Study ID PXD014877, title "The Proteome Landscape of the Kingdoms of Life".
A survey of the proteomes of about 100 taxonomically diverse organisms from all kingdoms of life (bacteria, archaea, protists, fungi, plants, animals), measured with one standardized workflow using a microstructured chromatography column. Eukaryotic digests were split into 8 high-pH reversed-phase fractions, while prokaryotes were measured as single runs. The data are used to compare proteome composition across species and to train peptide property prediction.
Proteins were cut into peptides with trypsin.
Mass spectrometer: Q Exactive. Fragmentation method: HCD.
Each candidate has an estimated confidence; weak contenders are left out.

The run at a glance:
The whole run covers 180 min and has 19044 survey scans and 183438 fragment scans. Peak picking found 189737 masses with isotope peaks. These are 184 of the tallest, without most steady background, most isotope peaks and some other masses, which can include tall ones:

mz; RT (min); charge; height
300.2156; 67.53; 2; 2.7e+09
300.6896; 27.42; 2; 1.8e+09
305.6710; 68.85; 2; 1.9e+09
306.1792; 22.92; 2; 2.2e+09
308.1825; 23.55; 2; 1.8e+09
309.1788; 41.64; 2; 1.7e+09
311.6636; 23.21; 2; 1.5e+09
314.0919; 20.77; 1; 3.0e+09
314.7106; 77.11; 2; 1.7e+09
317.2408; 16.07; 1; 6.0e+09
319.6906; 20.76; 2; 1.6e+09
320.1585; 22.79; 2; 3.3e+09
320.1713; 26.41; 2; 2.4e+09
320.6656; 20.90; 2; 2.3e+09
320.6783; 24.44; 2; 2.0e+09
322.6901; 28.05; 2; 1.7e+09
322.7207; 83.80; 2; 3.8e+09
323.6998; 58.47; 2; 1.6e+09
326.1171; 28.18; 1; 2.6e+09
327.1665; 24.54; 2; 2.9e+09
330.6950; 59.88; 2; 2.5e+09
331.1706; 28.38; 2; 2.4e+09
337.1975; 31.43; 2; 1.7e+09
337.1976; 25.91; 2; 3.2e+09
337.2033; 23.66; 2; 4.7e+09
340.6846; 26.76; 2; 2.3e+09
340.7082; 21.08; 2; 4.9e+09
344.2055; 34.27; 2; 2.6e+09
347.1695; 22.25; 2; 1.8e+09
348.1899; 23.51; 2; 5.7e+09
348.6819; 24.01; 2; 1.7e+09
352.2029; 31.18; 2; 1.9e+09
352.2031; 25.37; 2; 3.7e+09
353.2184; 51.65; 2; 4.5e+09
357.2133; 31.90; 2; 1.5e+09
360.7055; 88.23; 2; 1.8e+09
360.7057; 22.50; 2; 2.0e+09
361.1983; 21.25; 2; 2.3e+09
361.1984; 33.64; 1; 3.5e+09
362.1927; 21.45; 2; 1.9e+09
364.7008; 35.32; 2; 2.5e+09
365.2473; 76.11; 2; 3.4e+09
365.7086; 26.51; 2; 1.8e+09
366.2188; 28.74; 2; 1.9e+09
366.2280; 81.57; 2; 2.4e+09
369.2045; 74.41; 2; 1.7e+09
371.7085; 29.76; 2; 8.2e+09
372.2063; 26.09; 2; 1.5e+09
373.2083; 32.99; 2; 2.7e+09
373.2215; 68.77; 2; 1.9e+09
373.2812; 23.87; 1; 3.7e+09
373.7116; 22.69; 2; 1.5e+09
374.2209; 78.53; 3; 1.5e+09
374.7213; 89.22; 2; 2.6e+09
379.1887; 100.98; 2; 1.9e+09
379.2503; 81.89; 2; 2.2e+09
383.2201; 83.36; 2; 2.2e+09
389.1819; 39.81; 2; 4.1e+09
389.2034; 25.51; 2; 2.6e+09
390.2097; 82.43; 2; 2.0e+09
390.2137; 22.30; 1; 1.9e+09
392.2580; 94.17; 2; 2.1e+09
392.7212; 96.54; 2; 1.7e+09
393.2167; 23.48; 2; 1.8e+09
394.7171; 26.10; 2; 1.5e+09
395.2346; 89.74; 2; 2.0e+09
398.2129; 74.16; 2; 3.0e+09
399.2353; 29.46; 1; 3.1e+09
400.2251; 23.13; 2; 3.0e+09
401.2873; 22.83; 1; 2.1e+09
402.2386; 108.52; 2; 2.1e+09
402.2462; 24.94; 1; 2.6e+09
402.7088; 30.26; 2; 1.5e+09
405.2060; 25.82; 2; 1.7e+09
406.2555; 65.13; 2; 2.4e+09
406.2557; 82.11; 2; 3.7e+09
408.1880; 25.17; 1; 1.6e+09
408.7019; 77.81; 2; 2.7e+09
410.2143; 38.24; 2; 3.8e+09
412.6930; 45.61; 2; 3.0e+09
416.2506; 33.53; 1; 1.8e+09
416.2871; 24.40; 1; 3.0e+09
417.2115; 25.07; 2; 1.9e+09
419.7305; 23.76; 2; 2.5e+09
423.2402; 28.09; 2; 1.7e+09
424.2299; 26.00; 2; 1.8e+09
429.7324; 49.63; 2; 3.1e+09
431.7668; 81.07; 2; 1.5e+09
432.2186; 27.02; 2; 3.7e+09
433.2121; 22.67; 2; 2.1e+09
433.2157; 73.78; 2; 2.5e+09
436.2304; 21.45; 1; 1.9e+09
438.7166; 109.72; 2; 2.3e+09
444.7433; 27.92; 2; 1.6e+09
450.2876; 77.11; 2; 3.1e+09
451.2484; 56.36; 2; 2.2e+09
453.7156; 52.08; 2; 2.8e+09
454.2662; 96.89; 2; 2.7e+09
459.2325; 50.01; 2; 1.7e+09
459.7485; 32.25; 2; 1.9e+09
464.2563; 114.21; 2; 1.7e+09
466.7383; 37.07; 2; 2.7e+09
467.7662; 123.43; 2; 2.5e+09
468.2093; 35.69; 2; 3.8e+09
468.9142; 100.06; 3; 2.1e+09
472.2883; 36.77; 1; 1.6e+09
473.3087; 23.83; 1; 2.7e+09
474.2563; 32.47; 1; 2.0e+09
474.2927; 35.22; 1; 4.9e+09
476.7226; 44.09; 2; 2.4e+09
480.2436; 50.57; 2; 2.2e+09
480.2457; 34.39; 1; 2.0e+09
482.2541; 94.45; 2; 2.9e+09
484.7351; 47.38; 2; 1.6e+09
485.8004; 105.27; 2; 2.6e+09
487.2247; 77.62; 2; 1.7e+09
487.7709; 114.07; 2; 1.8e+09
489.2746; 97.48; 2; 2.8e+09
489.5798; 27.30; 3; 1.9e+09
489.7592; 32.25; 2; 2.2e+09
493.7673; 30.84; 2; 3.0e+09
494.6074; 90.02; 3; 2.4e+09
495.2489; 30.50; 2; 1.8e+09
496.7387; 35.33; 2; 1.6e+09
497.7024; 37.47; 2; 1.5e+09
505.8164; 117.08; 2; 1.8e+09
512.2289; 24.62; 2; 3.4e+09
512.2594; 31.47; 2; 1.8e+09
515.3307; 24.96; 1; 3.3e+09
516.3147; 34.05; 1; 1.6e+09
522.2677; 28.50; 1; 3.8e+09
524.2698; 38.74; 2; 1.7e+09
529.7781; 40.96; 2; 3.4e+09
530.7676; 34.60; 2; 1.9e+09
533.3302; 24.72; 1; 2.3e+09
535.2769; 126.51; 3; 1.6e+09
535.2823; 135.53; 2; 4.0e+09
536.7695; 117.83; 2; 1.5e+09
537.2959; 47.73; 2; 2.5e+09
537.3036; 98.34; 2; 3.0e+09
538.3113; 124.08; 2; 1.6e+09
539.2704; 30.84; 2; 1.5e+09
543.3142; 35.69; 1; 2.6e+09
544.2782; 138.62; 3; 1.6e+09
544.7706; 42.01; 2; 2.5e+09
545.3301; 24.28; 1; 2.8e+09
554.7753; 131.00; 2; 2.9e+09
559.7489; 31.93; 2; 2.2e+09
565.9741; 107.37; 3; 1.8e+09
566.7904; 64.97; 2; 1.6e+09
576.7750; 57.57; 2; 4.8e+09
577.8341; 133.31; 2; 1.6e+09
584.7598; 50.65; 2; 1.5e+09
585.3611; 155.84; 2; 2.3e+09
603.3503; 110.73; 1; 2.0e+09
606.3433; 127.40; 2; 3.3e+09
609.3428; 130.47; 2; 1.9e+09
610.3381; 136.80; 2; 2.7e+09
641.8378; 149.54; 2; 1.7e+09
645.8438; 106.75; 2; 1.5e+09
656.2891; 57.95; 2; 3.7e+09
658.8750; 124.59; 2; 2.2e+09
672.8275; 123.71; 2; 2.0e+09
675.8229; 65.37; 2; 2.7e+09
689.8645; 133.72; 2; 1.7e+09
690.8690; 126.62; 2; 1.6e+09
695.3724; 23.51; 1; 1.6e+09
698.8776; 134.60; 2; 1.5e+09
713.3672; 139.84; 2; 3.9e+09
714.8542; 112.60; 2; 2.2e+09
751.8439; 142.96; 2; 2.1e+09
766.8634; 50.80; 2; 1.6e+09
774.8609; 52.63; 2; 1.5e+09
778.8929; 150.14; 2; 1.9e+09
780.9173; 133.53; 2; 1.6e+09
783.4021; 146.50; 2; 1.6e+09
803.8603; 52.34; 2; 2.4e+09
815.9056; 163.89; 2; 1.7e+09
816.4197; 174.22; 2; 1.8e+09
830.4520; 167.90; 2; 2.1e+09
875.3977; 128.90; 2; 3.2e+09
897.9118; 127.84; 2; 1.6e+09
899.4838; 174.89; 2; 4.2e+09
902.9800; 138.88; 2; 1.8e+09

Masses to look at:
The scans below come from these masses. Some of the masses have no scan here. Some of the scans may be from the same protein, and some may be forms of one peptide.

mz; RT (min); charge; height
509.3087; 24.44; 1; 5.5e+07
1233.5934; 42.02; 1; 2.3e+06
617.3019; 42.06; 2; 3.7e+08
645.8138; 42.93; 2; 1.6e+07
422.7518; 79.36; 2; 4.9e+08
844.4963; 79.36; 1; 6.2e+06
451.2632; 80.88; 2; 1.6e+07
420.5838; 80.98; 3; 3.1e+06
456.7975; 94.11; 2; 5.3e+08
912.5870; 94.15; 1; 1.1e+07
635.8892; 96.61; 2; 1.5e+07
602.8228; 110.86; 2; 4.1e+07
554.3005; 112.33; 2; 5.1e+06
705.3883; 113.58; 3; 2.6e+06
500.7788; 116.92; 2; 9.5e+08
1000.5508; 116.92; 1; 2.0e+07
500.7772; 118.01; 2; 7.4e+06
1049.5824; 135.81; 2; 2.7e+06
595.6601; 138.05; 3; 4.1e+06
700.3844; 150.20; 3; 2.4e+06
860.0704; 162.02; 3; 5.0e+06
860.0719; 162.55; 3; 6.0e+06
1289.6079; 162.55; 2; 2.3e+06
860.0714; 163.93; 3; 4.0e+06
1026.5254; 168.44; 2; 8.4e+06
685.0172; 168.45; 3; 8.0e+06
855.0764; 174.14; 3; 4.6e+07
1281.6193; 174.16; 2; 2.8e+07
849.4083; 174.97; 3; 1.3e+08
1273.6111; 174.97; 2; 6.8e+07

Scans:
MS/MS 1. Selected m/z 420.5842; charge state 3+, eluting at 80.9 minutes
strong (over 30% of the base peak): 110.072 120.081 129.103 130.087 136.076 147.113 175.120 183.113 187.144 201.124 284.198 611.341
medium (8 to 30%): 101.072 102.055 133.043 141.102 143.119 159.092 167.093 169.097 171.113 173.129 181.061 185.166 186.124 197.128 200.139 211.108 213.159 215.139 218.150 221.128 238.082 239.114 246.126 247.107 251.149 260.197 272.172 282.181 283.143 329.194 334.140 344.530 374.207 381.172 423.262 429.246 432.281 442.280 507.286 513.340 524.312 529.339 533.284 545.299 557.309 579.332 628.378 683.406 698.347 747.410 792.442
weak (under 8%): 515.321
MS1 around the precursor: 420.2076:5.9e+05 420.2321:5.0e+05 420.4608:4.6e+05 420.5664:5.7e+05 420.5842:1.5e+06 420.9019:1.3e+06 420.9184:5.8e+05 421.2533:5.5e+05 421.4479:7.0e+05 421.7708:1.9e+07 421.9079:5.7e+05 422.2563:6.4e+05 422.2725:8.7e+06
Match: TLK[+57.0215]IPAM[+15.9949]TIAK
ID confidence: 0.70
From: 60 kDa heat shock protein, mitochondrial (HSPD1, Q5ZL72), if the peptide is right
Ions assigned:
y1-H2O: 129.10
y1-NH3: 130.09
y1: 147.11
a2: 187.14
b2-H2O: 197.13
y2-H2O: 200.14
y2-NH3: 201.12
b2: 215.14
y2: 218.15
y7^2+: 374.21
y4: 432.28
b4: 513.34
y5-CH4SO: 515.32
y7-CH4SO: 683.41
y7: 747.41

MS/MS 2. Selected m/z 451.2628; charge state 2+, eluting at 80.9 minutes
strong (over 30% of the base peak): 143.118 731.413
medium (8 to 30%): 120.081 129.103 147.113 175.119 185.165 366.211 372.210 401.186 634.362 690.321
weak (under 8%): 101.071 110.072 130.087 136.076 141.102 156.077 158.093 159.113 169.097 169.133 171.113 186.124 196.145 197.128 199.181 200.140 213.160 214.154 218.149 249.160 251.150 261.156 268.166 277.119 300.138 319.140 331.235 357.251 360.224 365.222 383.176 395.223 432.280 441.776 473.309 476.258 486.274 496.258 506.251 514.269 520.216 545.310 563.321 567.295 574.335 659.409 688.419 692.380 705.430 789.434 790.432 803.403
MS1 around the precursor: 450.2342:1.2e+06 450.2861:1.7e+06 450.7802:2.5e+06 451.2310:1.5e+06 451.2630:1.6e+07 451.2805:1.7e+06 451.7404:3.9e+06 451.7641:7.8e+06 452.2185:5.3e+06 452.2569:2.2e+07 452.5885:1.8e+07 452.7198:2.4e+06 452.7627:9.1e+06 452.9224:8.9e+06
Match: [+57.0215]-IPAMTIAK
ID confidence: 0.90
From: 60 kDa heat shock protein, mitochondrial (HSPD1, Q5ZL72)
Ions assigned:
y1-H2O: 129.10
y1-NH3: 130.09
int. PA-CO: 141.10
a1: 143.12
y1: 147.11
int. PA: 169.10
b1: 171.11
y2-H2O: 200.14
y2: 218.15
b2: 268.17
int. PAM: 300.14
y3: 331.24
y7^2+: 366.21
int. PAMT: 401.19
y4: 432.28
int. PAMTI: 514.27
y5-H2O: 545.31
y5: 563.32
y6: 634.36
y7: 731.41

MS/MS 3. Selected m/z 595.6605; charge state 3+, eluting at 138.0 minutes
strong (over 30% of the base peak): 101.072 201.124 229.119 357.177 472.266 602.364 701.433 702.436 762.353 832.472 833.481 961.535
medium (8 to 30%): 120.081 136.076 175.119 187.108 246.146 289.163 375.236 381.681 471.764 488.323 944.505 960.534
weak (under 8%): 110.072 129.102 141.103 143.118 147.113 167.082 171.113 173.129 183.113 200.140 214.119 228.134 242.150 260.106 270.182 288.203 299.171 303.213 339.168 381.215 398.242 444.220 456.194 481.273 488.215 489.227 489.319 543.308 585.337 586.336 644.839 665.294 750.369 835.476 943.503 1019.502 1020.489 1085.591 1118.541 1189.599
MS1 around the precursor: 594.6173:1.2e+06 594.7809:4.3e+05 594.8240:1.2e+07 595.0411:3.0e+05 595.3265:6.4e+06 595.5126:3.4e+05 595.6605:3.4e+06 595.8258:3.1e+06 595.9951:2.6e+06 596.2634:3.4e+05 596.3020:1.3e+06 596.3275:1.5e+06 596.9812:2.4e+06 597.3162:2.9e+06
Match: VGLQVVAVK[+58.0055]APGFGDNR
ID confidence: 0.40
From: 60 kDa heat shock protein, mitochondrial (HSPD1, Q5ZL72), if the peptide is right
Ions assigned:
Imm-Q: 101.07
Imm-F: 120.08
a2: 129.10
y1: 175.12
b3: 270.18
y2: 289.16
b4-NH3: 381.22
y7^2+: 381.68
b4: 398.24
y12^2+: 644.84
y6: 665.29
y7: 762.35
y9: 1019.50
y11: 1189.60

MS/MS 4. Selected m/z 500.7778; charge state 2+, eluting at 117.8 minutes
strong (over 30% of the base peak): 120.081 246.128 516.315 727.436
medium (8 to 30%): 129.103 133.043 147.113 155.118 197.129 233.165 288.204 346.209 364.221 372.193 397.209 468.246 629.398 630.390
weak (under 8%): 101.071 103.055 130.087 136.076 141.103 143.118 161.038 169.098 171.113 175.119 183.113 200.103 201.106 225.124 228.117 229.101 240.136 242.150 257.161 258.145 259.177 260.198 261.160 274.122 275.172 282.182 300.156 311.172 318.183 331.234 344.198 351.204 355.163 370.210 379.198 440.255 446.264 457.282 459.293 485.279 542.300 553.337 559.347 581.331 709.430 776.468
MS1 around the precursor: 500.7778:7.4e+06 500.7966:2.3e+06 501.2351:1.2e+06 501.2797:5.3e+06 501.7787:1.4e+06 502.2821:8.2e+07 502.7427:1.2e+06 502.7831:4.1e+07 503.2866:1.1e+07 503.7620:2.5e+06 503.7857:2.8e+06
Match: C[+57.0215]IPALDALK
ID confidence: 0.99
From: 60 kDa heat shock protein, mitochondrial (HSPD1, Q5ZL72)
Ions assigned:
y1-H2O: 129.10
y1-NH3: 130.09
a1: 133.04
y1: 147.11
a2: 246.13
y2: 260.20
b2: 274.12
int. IPA: 282.18
int. ALD: 300.16
y3: 331.23
y7^2+: 364.22
int. PALD: 397.21
y4: 446.26
int. PALDA: 468.25
y5: 559.35
int. PALDAL: 581.33
y6: 630.39
y7-H2O: 709.43
y7: 727.44

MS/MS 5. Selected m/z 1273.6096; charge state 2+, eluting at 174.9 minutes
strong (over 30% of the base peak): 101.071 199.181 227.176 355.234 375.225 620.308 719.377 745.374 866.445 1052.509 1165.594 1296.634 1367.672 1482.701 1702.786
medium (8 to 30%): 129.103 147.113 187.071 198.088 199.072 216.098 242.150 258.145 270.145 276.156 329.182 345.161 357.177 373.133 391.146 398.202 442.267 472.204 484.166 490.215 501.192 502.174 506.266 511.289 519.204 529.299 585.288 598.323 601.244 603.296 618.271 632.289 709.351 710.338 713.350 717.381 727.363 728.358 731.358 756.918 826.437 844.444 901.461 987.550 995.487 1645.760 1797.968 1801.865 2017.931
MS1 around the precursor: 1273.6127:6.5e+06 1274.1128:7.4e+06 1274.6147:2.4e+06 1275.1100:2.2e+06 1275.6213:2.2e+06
Match: ILQSSSEVGYDAMLGEFVNMVEK
ID confidence: 0.99
From: 60 kDa heat shock protein, mitochondrial (HSPD1, Q5ZL72)
Ions assigned:
Imm-Q: 101.07
y1-H2O: 129.10
y1: 147.11
int. DA: 187.07
int. QS-H2O: 198.09
a2: 199.18
int. QS: 216.10
b2: 227.18
int. LQ: 242.15
y2-H2O: 258.15
y2: 276.16
int. LQS: 329.18
int. VNM: 345.16
b3: 355.23
y3: 375.23
int. SSSE: 391.15
b4: 442.27
y4: 506.27
b5-H2O: 511.29
b5: 529.30
b6-H2O: 598.32
y5: 620.31
a7: 717.38
y6: 719.38
b7-H2O: 727.36
b7: 745.37
b8-H2O: 826.44
b8: 844.44
y7: 866.45
b9: 901.46
y8: 995.49
y9: 1052.51
y10: 1165.59
y11: 1296.63
y12: 1367.67
y13: 1482.70
y14: 1645.76
y15: 1702.79
y16: 1801.87
y18: 2017.93

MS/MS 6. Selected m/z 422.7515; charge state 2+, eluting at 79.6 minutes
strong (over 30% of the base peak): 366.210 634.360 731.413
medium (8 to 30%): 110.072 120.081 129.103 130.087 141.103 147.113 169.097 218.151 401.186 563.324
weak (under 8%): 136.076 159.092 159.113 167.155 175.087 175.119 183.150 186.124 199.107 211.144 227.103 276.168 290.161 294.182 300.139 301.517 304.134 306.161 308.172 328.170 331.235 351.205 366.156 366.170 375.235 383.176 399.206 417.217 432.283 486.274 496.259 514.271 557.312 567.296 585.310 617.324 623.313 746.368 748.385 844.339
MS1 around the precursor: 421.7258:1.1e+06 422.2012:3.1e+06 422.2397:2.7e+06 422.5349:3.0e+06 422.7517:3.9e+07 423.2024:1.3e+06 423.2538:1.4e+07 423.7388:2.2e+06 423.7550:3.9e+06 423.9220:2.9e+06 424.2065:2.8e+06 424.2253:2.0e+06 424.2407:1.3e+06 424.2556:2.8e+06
Compared with scan 2, this peptide measures about 57.02 Da lighter. The peaks in common include scan 2's y1, y2, y3, y4, y5, y6, y7 and y7^2+. Shifted by that mass: scan 2's b2 to 211.14.
Match: IPAMTIAK
ID confidence: 0.99
From: 60 kDa heat shock protein, mitochondrial (HSPD1, Q5ZL72)
Ions assigned:
y1-H2O: 129.10
y1-NH3: 130.09
int. PA-CO: 141.10
y1: 147.11
int. PA: 169.10
a2: 183.15
b2: 211.14
y2: 218.15
int. PAM: 300.14
int. AMT: 304.13
y3: 331.24
y7^2+: 366.21
int. PAMT: 401.19
int. AMTI: 417.22
y4: 432.28
a5: 486.27
b5-H2O: 496.26
b5: 514.27
y5: 563.32
int. PAMTIA: 585.31
y6: 634.36
y7: 731.41

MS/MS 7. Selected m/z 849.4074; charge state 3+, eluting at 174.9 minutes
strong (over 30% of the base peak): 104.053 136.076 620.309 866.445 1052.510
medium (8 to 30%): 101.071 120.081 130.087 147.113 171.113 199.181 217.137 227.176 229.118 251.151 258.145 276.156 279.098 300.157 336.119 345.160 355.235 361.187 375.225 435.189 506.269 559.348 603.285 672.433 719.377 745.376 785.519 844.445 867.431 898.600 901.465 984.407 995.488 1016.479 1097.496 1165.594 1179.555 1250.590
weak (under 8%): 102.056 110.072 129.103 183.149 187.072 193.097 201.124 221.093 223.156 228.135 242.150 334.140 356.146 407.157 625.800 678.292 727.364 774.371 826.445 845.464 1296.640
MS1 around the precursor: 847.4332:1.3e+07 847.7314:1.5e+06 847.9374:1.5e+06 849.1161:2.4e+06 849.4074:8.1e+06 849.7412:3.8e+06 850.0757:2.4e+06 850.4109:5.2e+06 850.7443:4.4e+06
Same neutral mass as scan 5, in a different charge state and at about the same time. Recurring here: scan 5's y4, y5, y6, y7, y8, y9, y10 and y11.
Match: ILQSSSEVGYDAMLGEFVNMVEK
ID confidence: 0.99
From: 60 kDa heat shock protein, mitochondrial (HSPD1, Q5ZL72)
Ions assigned:
Imm-Q: 101.07
Imm-E: 102.06
Imm-M: 104.05
Imm-F: 120.08
y1-H2O: 129.10
y1-NH3: 130.09
Imm-Y: 136.08
y1: 147.11
int. DA: 187.07
int. GY-CO: 193.10
a2: 199.18
int. EV-CO: 201.12
int. GY: 221.09
b2: 227.18
int. EV: 229.12
int. LQ: 242.15
y2-H2O: 258.15
y2: 276.16
int. YD: 279.10
int. LGE: 300.16
int. GEF: 334.14
int. GYD: 336.12
int. VNM: 345.16
b3: 355.24
int. FVN: 361.19
y3: 375.23
int. GYDA: 407.16
int. VGYD: 435.19
y4: 506.27
y5-NH3: 603.29
y5: 620.31
y6: 719.38
b7-H2O: 727.36
b7: 745.38
b8: 844.45
y7: 866.45
b9: 901.47
y8: 995.49
y9: 1052.51
y10: 1165.59
b11: 1179.56
b12: 1250.59
y11: 1296.64
Probably co-isolated: VATAQDDITGDGTTSNVLIIGELLK/3 at m/z 848.79, with b2 171.11, y5 559.35, y6 672.43, y7 785.52, y8 898.60

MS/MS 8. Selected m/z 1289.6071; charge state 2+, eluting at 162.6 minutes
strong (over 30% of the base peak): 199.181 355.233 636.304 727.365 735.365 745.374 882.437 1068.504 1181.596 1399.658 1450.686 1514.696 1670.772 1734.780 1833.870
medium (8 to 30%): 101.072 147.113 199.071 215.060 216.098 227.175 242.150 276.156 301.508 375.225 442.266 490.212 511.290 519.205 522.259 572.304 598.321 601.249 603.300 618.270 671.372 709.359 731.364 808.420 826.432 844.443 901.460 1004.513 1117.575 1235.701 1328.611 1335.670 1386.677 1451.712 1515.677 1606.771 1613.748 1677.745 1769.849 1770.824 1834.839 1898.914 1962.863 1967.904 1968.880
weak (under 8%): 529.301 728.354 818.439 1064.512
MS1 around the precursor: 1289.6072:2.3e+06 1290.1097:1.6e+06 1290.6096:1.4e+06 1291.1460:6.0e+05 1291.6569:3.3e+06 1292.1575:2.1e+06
Compared with scan 5, this peptide measures about 31.99 Da heavier. Shared peaks include scan 5's b4, b5, b7, b8, b9, y1, y2 and y3. Shifted by that mass: scan 5's y11 to 1328.61, y12 to 1399.66, y13 to 1514.70, y14 to 1677.75, y15 to 1734.78.
Match: ILQSSSEVGYDAM[+15.9949]LGEFVNM[+15.9949]VEK
ID confidence: 0.99
From: 60 kDa heat shock protein, mitochondrial (HSPD1, Q5ZL72)
Ions assigned:
Imm-Q: 101.07
y1: 147.11
a2: 199.18
int. QS: 216.10
b2: 227.18
int. LQ: 242.15
y2: 276.16
b3: 355.23
y3: 375.23
b4: 442.27
b5-H2O: 511.29
y4: 522.26
b5: 529.30
y5-CH4SO: 572.30
b6-H2O: 598.32
y5: 636.30
y6-CH4SO: 671.37
b7-H2O: 727.37
b7-NH3: 728.35
y6: 735.37
b7: 745.37
y7-CH4SO: 818.44
b8-H2O: 826.43
b8: 844.44
y7: 882.44
b9: 901.46
b10: 1064.51
y9: 1068.50
y10: 1181.60
y11: 1328.61
y12-CH4SO: 1335.67
y12: 1399.66
y13-CH4SO: 1450.69
y13: 1514.70
y14-CH4SO: 1613.75
y15-CH4SO: 1670.77
y14: 1677.75
y15: 1734.78
y16-CH4SO: 1769.85
y16: 1833.87
y17: 1962.86

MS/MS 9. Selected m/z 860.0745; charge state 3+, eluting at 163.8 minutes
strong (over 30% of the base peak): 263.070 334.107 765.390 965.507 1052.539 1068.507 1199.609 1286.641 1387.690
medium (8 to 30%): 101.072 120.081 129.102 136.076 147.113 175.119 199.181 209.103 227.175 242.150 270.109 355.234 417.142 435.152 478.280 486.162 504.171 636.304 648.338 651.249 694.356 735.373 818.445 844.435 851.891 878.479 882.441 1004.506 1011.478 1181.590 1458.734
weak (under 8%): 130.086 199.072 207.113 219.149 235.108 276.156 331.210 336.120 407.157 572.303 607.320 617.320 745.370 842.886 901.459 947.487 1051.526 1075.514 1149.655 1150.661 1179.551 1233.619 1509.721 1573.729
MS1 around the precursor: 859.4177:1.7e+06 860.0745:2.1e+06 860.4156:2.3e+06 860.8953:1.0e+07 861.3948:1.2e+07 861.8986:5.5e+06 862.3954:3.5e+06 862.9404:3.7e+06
Same neutral mass as scan 8, at another charge. Shared peaks include that scan's b9, y1, y2, y5, y6, y7, y9 and y10.
Match: ILQSSSEVGYDAM[+15.9949]LGEFVNM[+15.9949]VEK
ID confidence: 0.99
From: 60 kDa heat shock protein, mitochondrial (HSPD1, Q5ZL72)
Ions assigned:
Imm-Q: 101.07
Imm-F: 120.08
y1-H2O: 129.10
y1-NH3: 130.09
Imm-Y: 136.08
y1: 147.11
a2: 199.18
b2: 227.18
y2: 276.16
int. GYD: 336.12
b3: 355.23
int. GYDA: 407.16
y5-CH4SO: 572.30
y5: 636.30
y6: 735.37
b7: 745.37
y7-CH4SO: 818.45
b8: 844.44
y7: 882.44
b9: 901.46
y8-CH4SO: 947.49
y9-CH4SO: 1004.51
y8: 1011.48
y9: 1068.51
b11: 1179.55
y10: 1181.59
Probably co-isolated: M[+15.9949]DATSFSSIASEFGVR/2 at m/z 860.89, with y1 175.12, b2 263.07, y3 331.21, b3 334.11, b4 435.15, y4 478.28, y5 607.32, y6 694.36, y7 765.39, y8 878.48, y9 965.51, y10 1052.54, y11 1199.61, y12 1286.64, y13 1387.69

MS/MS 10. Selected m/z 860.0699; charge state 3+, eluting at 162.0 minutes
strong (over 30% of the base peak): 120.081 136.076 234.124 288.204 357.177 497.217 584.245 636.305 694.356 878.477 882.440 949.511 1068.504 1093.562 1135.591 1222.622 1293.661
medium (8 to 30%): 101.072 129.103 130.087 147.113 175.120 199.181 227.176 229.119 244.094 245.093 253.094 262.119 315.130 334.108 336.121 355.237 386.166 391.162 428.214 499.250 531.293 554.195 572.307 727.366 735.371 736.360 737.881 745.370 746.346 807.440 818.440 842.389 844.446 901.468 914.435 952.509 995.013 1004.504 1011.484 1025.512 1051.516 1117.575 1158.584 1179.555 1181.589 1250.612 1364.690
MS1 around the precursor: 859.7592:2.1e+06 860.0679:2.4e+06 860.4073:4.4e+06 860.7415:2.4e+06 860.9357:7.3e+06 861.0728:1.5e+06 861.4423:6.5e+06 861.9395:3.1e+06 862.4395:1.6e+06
Same neutral mass as scan 8, at another charge. Recurring here: that scan's b8, b9, y1, y5, y6, y7, y9 and y10.
Match: ILQSSSEVGYDAM[+15.9949]LGEFVNM[+15.9949]VEK
ID confidence: 0.99
From: 60 kDa heat shock protein, mitochondrial (HSPD1, Q5ZL72)
Ions assigned:
Imm-Q: 101.07
Imm-F: 120.08
y1-H2O: 129.10
y1-NH3: 130.09
Imm-Y: 136.08
y1: 147.11
a2: 199.18
b2: 227.18
int. DAM[+15.9949]: 334.11
int. GYD: 336.12
b3: 355.24
y5-CH4SO: 572.31
y5: 636.31
b7-H2O: 727.37
y6: 735.37
b7: 745.37
y7-CH4SO: 818.44
b8: 844.45
y7: 882.44
b9: 901.47
y9-CH4SO: 1004.50
y8: 1011.48
y9: 1068.50
b11: 1179.56
y10: 1181.59
Probably co-isolated: LDQAASWAAIYQDIR/2 at m/z 860.93, with y1 175.12, b2 229.12, y2 288.20, b3 357.18, b4 428.21, b5 499.25, y4 531.29, y5 694.36, y6 807.44, y7 878.48, b9 914.44, y8 949.51, y9 1135.59, y10 1222.62, y11 1293.66, y12 1364.69

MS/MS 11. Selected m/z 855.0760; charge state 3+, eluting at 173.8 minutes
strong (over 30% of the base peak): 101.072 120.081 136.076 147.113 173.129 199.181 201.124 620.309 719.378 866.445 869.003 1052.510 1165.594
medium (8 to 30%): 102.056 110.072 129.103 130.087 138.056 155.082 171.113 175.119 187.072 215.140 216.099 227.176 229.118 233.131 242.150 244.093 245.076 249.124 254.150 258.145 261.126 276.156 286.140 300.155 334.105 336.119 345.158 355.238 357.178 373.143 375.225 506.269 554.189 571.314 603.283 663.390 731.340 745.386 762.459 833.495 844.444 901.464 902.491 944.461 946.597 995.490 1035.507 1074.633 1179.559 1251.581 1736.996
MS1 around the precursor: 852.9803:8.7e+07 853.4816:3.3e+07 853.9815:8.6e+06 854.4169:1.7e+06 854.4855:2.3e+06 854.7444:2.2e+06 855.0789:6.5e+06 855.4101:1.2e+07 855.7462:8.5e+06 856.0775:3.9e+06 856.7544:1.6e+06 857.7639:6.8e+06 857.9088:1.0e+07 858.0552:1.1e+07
Match: ILQSSSEVGYDAM[+15.9949]LGEFVNMVEK picked at isotope +1
ID confidence: 0.99
From: 60 kDa heat shock protein, mitochondrial (HSPD1, Q5ZL72)
Ions assigned:
Imm-Q: 101.07
Imm-E: 102.06
Imm-F: 120.08
y1-H2O: 129.10
y1-NH3: 130.09
Imm-Y: 136.08
y1: 147.11
int. LG: 171.11
int. DA: 187.07
a2: 199.18
int. EV-CO: 201.12
int. QS: 216.10
b2: 227.18
int. EV: 229.12
int. M[+15.9949]L-CO: 233.13
int. LQ: 242.15
y2-H2O: 258.15
int. M[+15.9949]L: 261.13
y2: 276.16
int. EVG: 286.14
int. LGE: 300.16
int. DAM[+15.9949]: 334.11
int. GYD: 336.12
int. VNM: 345.16
b3: 355.24
y3: 375.23
y4: 506.27
y5-NH3: 603.28
y5: 620.31
y6: 719.38
b8: 844.44
y7: 866.45
b9: 901.46
y8: 995.49
y9: 1052.51
y10: 1165.59
b11: 1179.56

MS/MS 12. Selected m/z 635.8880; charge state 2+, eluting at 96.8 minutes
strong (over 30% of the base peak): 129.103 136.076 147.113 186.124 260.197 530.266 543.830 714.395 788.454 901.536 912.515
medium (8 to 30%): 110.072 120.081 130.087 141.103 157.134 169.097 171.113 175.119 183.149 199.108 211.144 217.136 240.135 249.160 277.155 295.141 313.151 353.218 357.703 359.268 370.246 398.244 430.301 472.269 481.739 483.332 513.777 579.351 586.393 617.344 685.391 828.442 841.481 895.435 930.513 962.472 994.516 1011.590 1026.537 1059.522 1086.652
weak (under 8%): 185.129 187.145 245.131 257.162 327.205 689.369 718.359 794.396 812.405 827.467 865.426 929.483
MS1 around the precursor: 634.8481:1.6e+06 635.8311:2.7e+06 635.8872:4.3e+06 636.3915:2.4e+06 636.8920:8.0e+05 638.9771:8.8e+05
Match: LAK[+57.0215]LSDGVAVLK
ID confidence: 0.65
Other contenders: LAK[+57.0215]LSDGVAVIK, probability 0.25
These differ only by I and L, which have the same mass.
From: 60 kDa heat shock protein, mitochondrial (HSPD1, Q5ZL72)
Ions assigned for the first candidate:
y1-H2O: 129.10
y1-NH3: 130.09
y1: 147.11
a2: 157.13
b2: 185.13
y2: 260.20
int. GVAV: 327.21
b3-NH3: 353.22
y3: 359.27
b3: 370.25
y4: 430.30
b4: 483.33
y10^2+: 543.83
y11^2+: 579.35
y6: 586.39
b6: 685.39
y8: 788.45
b8: 841.48
y9: 901.54
b9: 912.52
b10: 1011.59
y10: 1086.65

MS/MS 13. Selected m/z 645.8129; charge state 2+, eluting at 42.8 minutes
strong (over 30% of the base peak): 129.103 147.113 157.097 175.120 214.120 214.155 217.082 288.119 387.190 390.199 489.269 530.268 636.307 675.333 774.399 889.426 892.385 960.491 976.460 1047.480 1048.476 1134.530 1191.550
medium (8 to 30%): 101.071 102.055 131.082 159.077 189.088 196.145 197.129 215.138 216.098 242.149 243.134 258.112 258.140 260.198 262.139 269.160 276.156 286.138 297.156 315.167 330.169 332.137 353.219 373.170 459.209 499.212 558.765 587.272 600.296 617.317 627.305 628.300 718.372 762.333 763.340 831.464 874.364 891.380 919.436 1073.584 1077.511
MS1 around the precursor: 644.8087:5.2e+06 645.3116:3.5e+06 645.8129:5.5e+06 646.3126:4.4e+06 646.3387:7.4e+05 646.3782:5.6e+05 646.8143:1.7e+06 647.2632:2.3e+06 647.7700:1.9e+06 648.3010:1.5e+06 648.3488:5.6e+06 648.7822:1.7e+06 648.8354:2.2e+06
Match: VGGTSDVE[+57.0215]VNEK
ID confidence: 0.90
From: 60 kDa heat shock protein, mitochondrial (HSPD1, Q5ZL72)
Ions assigned:
Imm-E: 102.06
a2: 129.10
int. GT-CO: 131.08
y1: 147.11
b2: 157.10
int. GT: 159.08
int. TS: 189.09
b3: 214.12
int. GGT: 216.10
y2: 276.16
int. VE[+57.0215]: 286.14
b4-H2O: 297.16
b4: 315.17
y3-NH3: 373.17
y3: 390.20
y4: 489.27
b6-H2O: 499.21
y10-H2O^2+: 558.77
y11-H2O^2+: 587.27
y5: 675.33
y6: 774.40
y7: 889.43
y8: 976.46
y9: 1077.51
y10: 1134.53
y11: 1191.55

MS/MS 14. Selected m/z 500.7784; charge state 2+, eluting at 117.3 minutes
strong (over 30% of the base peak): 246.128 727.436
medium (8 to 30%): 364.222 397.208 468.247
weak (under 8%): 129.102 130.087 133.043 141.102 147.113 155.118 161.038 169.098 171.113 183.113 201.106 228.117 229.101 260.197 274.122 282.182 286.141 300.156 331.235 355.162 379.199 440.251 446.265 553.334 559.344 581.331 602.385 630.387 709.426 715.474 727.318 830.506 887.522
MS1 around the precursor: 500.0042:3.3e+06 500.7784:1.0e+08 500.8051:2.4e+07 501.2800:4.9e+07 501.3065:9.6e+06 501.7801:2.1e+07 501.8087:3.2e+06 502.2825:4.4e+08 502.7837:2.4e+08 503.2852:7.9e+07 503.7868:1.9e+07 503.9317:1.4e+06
The same precursor as scan 4. Shared peaks include that scan's y1, y2, y3, y4, y5, y6, y7 and y7^2+.
Match: C[+57.0215]IPALDALK
ID confidence: 0.99
From: 60 kDa heat shock protein, mitochondrial (HSPD1, Q5ZL72)
Ions assigned:
y1-H2O: 129.10
y1-NH3: 130.09
a1: 133.04
int. PA-CO: 141.10
y1: 147.11
int. PA: 169.10
a2: 246.13
y2: 260.20
b2: 274.12
int. IPA: 282.18
int. ALD: 300.16
y3: 331.24
y7^2+: 364.22
int. PALD: 397.21
y4: 446.27
int. PALDA: 468.25
y5: 559.34
int. PALDAL: 581.33
y6: 630.39
y7-H2O: 709.43
y7: 727.44

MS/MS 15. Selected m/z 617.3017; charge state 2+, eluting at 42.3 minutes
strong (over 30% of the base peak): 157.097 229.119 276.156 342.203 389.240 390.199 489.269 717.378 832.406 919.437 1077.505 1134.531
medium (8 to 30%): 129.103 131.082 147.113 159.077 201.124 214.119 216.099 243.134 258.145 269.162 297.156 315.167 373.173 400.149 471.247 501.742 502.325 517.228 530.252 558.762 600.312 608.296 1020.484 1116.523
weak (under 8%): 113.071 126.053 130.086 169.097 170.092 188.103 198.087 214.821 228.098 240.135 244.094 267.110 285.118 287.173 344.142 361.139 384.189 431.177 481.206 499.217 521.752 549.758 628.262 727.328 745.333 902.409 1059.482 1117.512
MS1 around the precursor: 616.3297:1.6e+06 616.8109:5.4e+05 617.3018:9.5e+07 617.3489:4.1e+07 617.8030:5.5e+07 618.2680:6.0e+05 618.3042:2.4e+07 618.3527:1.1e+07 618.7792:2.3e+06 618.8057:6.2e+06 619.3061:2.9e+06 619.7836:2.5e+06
Against scan 13, this peptide measures about 57.02 Da lighter. The peaks in common include that scan's b2, b3, b4, y1, y2, y3 and y4. Moved by the same mass: that scan's y6 to 717.38, y7 to 832.41, y8 to 919.44, y9 to 1020.48, y10 to 1077.51.
Match: VGGTSDVEVNEK
ID confidence: 0.99
From: 60 kDa heat shock protein, mitochondrial (HSPD1, Q5ZL72)
Ions assigned:
a2: 129.10
y1-NH3: 130.09
int. GT-CO: 131.08
y1: 147.11
b2: 157.10
int. GT: 159.08
int. GGT-H2O: 198.09
int. VE-CO: 201.12
b3: 214.12
int. GGT: 216.10
int. VE: 229.12
int. NE: 244.09
y2-H2O: 258.15
y2: 276.16
a4: 287.17
b4-H2O: 297.16
b4: 315.17
int. GTSD: 361.14
y3-NH3: 373.17
b5-H2O: 384.19
y3: 390.20
int. SDVE: 431.18
y4: 489.27
b6-H2O: 499.22
y9-H2O^2+: 501.74
b6: 517.23
y10-H2O^2+: 530.25
y11-H2O^2+: 558.76
precursor-H2O^2+: 608.30
y6: 717.38
b8-H2O: 727.33
b8: 745.33
y7: 832.41
y8-NH3: 902.41
y8: 919.44
y9: 1020.48
y10: 1077.51
y11-H2O: 1116.52
y11: 1134.53

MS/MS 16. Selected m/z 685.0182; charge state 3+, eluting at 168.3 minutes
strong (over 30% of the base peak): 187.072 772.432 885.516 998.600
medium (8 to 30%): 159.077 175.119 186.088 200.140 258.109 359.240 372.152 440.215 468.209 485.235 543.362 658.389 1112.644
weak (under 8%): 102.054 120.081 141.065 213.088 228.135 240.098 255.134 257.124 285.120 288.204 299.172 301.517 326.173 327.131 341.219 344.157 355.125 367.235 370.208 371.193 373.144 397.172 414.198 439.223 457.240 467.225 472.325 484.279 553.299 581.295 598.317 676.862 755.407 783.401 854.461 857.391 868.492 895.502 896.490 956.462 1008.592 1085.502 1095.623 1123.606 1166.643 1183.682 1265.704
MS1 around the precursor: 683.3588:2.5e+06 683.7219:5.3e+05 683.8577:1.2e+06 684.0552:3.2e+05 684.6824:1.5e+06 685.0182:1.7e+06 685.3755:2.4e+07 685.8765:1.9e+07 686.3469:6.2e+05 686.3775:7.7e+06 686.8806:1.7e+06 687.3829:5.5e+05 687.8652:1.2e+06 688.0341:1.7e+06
Match: IQEIIEQLEVTTSEYEK picked at isotope +1
ID confidence: 0.70
Other contenders: IQEIIEQLDITTSEYEK picked at isotope +1, probability 0.10
More than one sequence is compatible with the scan.
From: 60 kDa heat shock protein, mitochondrial (HSPD1, Q5ZL72), if the peptide is right
Ions assigned for the first candidate:
Imm-E: 102.05
b3: 371.19
y3: 439.22
b4: 484.28
b7: 854.46
y7: 857.39
y8: 956.46
y9: 1085.50

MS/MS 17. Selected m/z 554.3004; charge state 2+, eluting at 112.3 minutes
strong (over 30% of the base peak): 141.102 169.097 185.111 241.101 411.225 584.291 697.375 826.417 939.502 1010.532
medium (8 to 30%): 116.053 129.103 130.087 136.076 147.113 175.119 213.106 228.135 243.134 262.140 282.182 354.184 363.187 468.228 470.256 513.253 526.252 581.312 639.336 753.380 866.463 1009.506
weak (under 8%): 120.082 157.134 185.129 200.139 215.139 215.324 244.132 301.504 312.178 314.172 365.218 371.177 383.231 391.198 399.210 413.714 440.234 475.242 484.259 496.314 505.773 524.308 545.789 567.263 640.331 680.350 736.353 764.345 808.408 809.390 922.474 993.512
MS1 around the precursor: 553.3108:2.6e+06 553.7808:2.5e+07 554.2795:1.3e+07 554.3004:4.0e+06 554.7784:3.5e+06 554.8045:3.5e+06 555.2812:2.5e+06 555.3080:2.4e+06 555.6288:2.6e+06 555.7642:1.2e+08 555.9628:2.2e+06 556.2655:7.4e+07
Match: PALEIANSHR
ID confidence: 0.99
From: 60 kDa heat shock protein, mitochondrial (HSPD1, Q5ZL72)
Ions assigned:
a2: 141.10
int. AL-CO: 157.13
b2: 169.10
y1: 175.12
int. AL: 185.13
int. LE-CO: 215.14
int. LE: 243.13
b3: 282.18
y2: 312.18
int. ALE: 314.17
a4: 383.23
y3: 399.21
b4: 411.23
y7^2+: 413.71
y8^2+: 470.26
a5: 496.31
y9^2+: 505.77
y4: 513.25
b5: 524.31
precursor-NH3^2+: 545.79
y5-NH3: 567.26
y5: 584.29
y6-NH3: 680.35
y6: 697.38
y7-H2O: 808.41
y7-NH3: 809.39
y7: 826.42
y8-NH3: 922.47
y8: 939.50
y9-NH3: 993.51
y9: 1010.53

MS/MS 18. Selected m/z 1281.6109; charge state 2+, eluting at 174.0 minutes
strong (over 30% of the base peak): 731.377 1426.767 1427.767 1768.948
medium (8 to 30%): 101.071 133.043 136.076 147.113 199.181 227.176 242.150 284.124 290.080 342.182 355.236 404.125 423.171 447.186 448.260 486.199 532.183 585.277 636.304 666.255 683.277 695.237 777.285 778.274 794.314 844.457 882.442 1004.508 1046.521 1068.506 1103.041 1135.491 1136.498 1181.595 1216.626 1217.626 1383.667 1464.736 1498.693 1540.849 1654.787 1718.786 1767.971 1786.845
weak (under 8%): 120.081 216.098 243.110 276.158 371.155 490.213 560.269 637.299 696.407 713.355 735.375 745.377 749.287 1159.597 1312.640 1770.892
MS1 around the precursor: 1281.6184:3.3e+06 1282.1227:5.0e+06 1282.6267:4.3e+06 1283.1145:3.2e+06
Relative to scan 10, the neutral mass is about 15.98 Da lighter. The peaks in common include scan 10's b7, b8, y1, y5, y6, y7, y9 and y10.
Match: ILQSSSEVGYDAMLGEFVNM[+15.9949]VEK
ID confidence: 0.99
From: 60 kDa heat shock protein, mitochondrial (HSPD1, Q5ZL72)
Ions assigned:
Imm-Q: 101.07
Imm-F: 120.08
Imm-Y: 136.08
y1: 147.11
a2: 199.18
b2: 227.18
y2: 276.16
b3: 355.24
y5: 636.30
y6: 735.38
b7: 745.38
b8: 844.46
y7: 882.44
y9-CH4SO: 1004.51
b10-H2O: 1046.52
y9: 1068.51
y10: 1181.60
y11: 1312.64
y12: 1383.67
y13: 1498.69
y15-CH4SO: 1654.79
y15: 1718.79

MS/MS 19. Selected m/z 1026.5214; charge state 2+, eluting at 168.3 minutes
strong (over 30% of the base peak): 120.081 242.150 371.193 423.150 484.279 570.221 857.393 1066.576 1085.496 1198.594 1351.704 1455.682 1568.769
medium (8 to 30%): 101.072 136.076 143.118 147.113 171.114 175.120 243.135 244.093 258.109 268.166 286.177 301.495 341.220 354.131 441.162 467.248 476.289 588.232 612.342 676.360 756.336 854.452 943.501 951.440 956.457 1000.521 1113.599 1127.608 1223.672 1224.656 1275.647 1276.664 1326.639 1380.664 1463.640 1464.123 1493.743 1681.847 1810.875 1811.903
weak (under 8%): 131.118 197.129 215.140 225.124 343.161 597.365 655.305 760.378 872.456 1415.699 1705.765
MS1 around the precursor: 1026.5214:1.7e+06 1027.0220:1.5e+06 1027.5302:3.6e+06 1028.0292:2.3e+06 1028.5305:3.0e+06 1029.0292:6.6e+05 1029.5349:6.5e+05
Match: IQEIIEQLEVTTSEYEK
ID confidence: 0.65
Other contenders: IQEIIEQLDITTSEYEK, probability 0.35
More than one sequence is compatible with the scan.
From: 60 kDa heat shock protein, mitochondrial (HSPD1, Q5ZL72), if the peptide is right
Ions assigned for the first candidate:
Imm-Q: 101.07
Imm-Y: 136.08
y1: 147.11
int. EI-CO: 215.14
b2-NH3: 225.12
b2: 242.15
int. EI: 243.14
int. QE: 258.11
b3: 371.19
b4-NH3: 467.25
b4: 484.28
b5: 597.37
y5: 655.31
y6: 756.34
b7: 854.45
y7: 857.39
y8: 956.46
y9: 1085.50
y10: 1198.59
y11: 1326.64
y12: 1455.68
y13: 1568.77
y14: 1681.85
y15: 1810.88

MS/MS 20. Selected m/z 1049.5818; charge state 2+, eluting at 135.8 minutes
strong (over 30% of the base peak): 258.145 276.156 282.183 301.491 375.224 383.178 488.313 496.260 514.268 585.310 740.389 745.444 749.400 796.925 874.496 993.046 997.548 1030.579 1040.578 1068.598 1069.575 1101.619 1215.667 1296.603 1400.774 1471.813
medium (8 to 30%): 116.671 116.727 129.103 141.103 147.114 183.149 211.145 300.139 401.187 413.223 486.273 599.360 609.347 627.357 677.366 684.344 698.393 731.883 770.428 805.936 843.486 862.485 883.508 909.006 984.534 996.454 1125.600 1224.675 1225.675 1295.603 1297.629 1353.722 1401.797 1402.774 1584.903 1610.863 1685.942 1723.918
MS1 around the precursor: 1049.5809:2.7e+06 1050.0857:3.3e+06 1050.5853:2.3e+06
Compared with scan 6, the neutral mass is about 1253.66 Da heavier. Recurring here: that scan's b2, b5 and y1. Shifted by that mass, divided by the ion's charge: scan 6's y2 to 1471.81 (y14 here), y3 to 1584.90 (y15 here), y4 to 1685.94 (y16 here), y7^2+ to 993.05 (y19^2+ here).
Match: IPAMTIAK[+57.0215]NAGVEGSLIVEK
ID confidence: 0.90
From: 60 kDa heat shock protein, mitochondrial (HSPD1, Q5ZL72)
Ions assigned:
y1-H2O: 129.10
y1: 147.11
a2: 183.15
b2: 211.15
y2-H2O: 258.15
y2: 276.16
b3: 282.18
int. PAM: 300.14
y3: 375.22
int. PAMT: 401.19
b4: 413.22
a5: 486.27
y4: 488.31
b5-H2O: 496.26
b5: 514.27
int. PAMTIA: 585.31
a6: 599.36
b6-H2O: 609.35
b6: 627.36
b13^2+: 677.37
b7: 698.39
b15-H2O^2+: 740.39
y7: 745.44
b15^2+: 749.40
b16-H2O^2+: 796.93
b16^2+: 805.94
y16^2+: 843.49
b17^2+: 862.49
y8: 874.50
b8: 883.51
y17^2+: 909.01
y19-NH3^2+: 984.53
y19^2+: 993.05
b9: 997.55
y10: 1030.58
precursor-H2O^2+: 1040.58
b10: 1068.60
y11: 1101.62
b11: 1125.60
y12: 1215.67
b12: 1224.68
b12 13C: 1225.68
b13: 1353.72
y13: 1400.77
y14: 1471.81
y15: 1584.90
b16: 1610.86
y16: 1685.94
b17: 1723.92

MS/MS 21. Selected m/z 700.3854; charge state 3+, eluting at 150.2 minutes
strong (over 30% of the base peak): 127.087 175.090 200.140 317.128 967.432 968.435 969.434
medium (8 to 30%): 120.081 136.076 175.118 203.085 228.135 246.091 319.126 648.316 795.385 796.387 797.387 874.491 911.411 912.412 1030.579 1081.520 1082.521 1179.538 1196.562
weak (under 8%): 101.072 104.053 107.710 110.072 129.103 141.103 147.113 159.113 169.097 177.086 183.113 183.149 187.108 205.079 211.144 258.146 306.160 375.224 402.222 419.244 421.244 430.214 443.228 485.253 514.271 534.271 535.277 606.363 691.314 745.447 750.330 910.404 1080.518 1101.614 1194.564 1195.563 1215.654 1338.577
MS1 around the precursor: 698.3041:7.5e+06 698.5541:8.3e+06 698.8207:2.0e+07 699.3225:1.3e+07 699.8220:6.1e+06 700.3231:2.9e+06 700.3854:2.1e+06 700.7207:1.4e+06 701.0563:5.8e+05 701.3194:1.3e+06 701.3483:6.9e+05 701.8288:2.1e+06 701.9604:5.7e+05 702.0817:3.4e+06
Match: IPAMTIAK[+58.0055]NAGVEGSLIVEK
ID confidence: 0.35
From: 60 kDa heat shock protein, mitochondrial (HSPD1, Q5ZL72), if the peptide is right
Ions assigned:
Imm-M: 104.05
y1-H2O: 129.10
y1: 147.11
a2: 183.15
b2: 211.14
y2-H2O: 258.15
y3: 375.22
b5: 514.27
y7: 745.45
y8: 874.49
y10: 1030.58
y11: 1101.61
y12: 1215.65

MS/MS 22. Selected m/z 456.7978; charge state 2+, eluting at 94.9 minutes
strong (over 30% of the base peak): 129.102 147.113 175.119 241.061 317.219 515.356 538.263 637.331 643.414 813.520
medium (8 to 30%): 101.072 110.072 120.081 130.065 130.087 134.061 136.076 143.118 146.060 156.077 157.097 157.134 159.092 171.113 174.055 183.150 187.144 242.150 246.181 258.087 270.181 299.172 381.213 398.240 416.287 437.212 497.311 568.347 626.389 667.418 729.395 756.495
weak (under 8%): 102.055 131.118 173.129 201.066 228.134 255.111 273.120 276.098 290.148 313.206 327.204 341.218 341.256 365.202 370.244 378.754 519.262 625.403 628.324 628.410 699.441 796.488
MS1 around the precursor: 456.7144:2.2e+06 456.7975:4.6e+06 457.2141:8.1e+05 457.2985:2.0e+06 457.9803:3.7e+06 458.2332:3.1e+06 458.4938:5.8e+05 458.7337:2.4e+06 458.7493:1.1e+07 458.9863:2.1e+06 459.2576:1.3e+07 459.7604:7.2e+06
Match: VGLQVVAVK
ID confidence: 0.99
From: 60 kDa heat shock protein, mitochondrial (HSPD1, Q5ZL72)
Ions assigned:
Imm-Q: 101.07
a2: 129.10
y1-NH3: 130.09
int. GL-CO: 143.12
y1: 147.11
b2: 157.10
int. GL: 171.11
int. QV: 228.13
int. LQ: 242.15
y2: 246.18
b3: 270.18
int. GLQ: 299.17
y3: 317.22
int. QVV: 327.20
int. LQV: 341.22
y7-NH3^2+: 370.24
y7^2+: 378.75
b4-NH3: 381.21
b4: 398.24
y4: 416.29
b5: 497.31
y5: 515.36
y6-NH3: 626.39
y6: 643.41
b7: 667.42
y7: 756.50
y8-NH3: 796.49
y8: 813.52

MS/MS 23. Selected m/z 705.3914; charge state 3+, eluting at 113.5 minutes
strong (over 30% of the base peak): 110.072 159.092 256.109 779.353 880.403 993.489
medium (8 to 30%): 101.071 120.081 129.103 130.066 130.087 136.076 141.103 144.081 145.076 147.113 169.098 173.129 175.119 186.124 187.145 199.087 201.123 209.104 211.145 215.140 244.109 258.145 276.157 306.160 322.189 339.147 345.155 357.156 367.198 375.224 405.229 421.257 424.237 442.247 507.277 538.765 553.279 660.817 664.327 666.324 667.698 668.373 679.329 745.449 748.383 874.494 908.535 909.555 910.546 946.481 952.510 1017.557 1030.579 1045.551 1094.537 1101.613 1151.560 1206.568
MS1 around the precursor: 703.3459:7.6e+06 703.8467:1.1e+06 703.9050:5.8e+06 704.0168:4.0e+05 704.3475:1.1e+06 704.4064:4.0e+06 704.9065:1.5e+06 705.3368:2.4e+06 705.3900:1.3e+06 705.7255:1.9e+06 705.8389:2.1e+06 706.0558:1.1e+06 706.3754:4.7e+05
Match: IPAM[+15.9949]TIAK[+57.0215]NAGVEGSLIVEK
ID confidence: 0.35
From: 60 kDa heat shock protein, mitochondrial (HSPD1, Q5ZL72), if the peptide is right
Ions assigned:
y1-H2O: 129.10
y2-NH3^2+: 130.07
y1-NH3: 130.09
y1: 147.11
b2: 211.15
y2-H2O: 258.15
y2: 276.16
y3: 375.22
b9^2+: 507.28
y19^3+: 667.70
y7: 745.45
b15-H2O^2+: 748.38
y8: 874.49
y18^2+: 952.51
y10: 1030.58
y11: 1101.61

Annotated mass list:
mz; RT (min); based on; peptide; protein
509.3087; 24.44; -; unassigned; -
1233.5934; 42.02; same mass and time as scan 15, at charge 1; VGGTSDVEVNEK; HSPD1
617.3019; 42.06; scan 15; VGGTSDVEVNEK; HSPD1
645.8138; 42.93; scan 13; VGGTSDVE[+57.0215]VNEK; HSPD1
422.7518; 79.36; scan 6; IPAMTIAK; HSPD1
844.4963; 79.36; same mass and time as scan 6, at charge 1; IPAMTIAK; HSPD1
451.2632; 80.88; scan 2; [+57.0215]-IPAMTIAK; HSPD1
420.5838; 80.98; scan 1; TLK[+57.0215]IPAM[+15.9949]TIAK (uncertain); HSPD1, if the peptide is right
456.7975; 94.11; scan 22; VGLQVVAVK; HSPD1
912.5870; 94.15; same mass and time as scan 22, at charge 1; VGLQVVAVK; HSPD1
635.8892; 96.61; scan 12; LAK[+57.0215]LSDGVAVLK (I or L uncertain); HSPD1
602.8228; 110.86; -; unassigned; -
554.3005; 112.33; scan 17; PALEIANSHR; HSPD1
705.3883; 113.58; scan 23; IPAM[+15.9949]TIAK[+57.0215]NAGVEGSLIVEK (only a guess); HSPD1, if the peptide is right
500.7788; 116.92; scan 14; C[+57.0215]IPALDALK; HSPD1
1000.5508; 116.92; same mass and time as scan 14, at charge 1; C[+57.0215]IPALDALK; HSPD1
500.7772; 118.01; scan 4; C[+57.0215]IPALDALK; HSPD1
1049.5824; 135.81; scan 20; IPAMTIAK[+57.0215]NAGVEGSLIVEK; HSPD1
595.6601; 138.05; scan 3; VGLQVVAVK[+58.0055]APGFGDNR (only a guess); HSPD1, if the peptide is right
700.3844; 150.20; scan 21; IPAMTIAK[+58.0055]NAGVEGSLIVEK (only a guess); HSPD1, if the peptide is right
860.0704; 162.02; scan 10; ILQSSSEVGYDAM[+15.9949]LGEFVNM[+15.9949]VEK; HSPD1
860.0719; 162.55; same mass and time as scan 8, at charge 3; ILQSSSEVGYDAM[+15.9949]LGEFVNM[+15.9949]VEK; HSPD1
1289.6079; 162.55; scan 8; ILQSSSEVGYDAM[+15.9949]LGEFVNM[+15.9949]VEK; HSPD1
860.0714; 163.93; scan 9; ILQSSSEVGYDAM[+15.9949]LGEFVNM[+15.9949]VEK; HSPD1
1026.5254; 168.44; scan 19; IQEIIEQLEVTTSEYEK (uncertain); HSPD1, if the peptide is right
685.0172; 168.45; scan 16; IQEIIEQLEVTTSEYEK picked at isotope +1 (uncertain); HSPD1, if the peptide is right
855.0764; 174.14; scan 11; ILQSSSEVGYDAM[+15.9949]LGEFVNMVEK picked at isotope +1; HSPD1
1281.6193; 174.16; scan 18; ILQSSSEVGYDAMLGEFVNM[+15.9949]VEK; HSPD1
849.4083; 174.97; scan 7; ILQSSSEVGYDAMLGEFVNMVEK; HSPD1
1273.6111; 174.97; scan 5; ILQSSSEVGYDAMLGEFVNMVEK; HSPD1

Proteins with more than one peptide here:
- Scans 2, 4, 5, 6, 7, 8, 9, 10, 11, 12, 13, 14, 15, 17, 18, 20 and 22: 8 peptides of 60 kDa heat shock protein, mitochondrial (HSPD1, Q5ZL72). These scans cover residues 259-268, 293-301, 394-417, 447-455 and 474-516 of its 573 residues. Scans 1, 3, 16, 19, 21 and 23 may belong here too.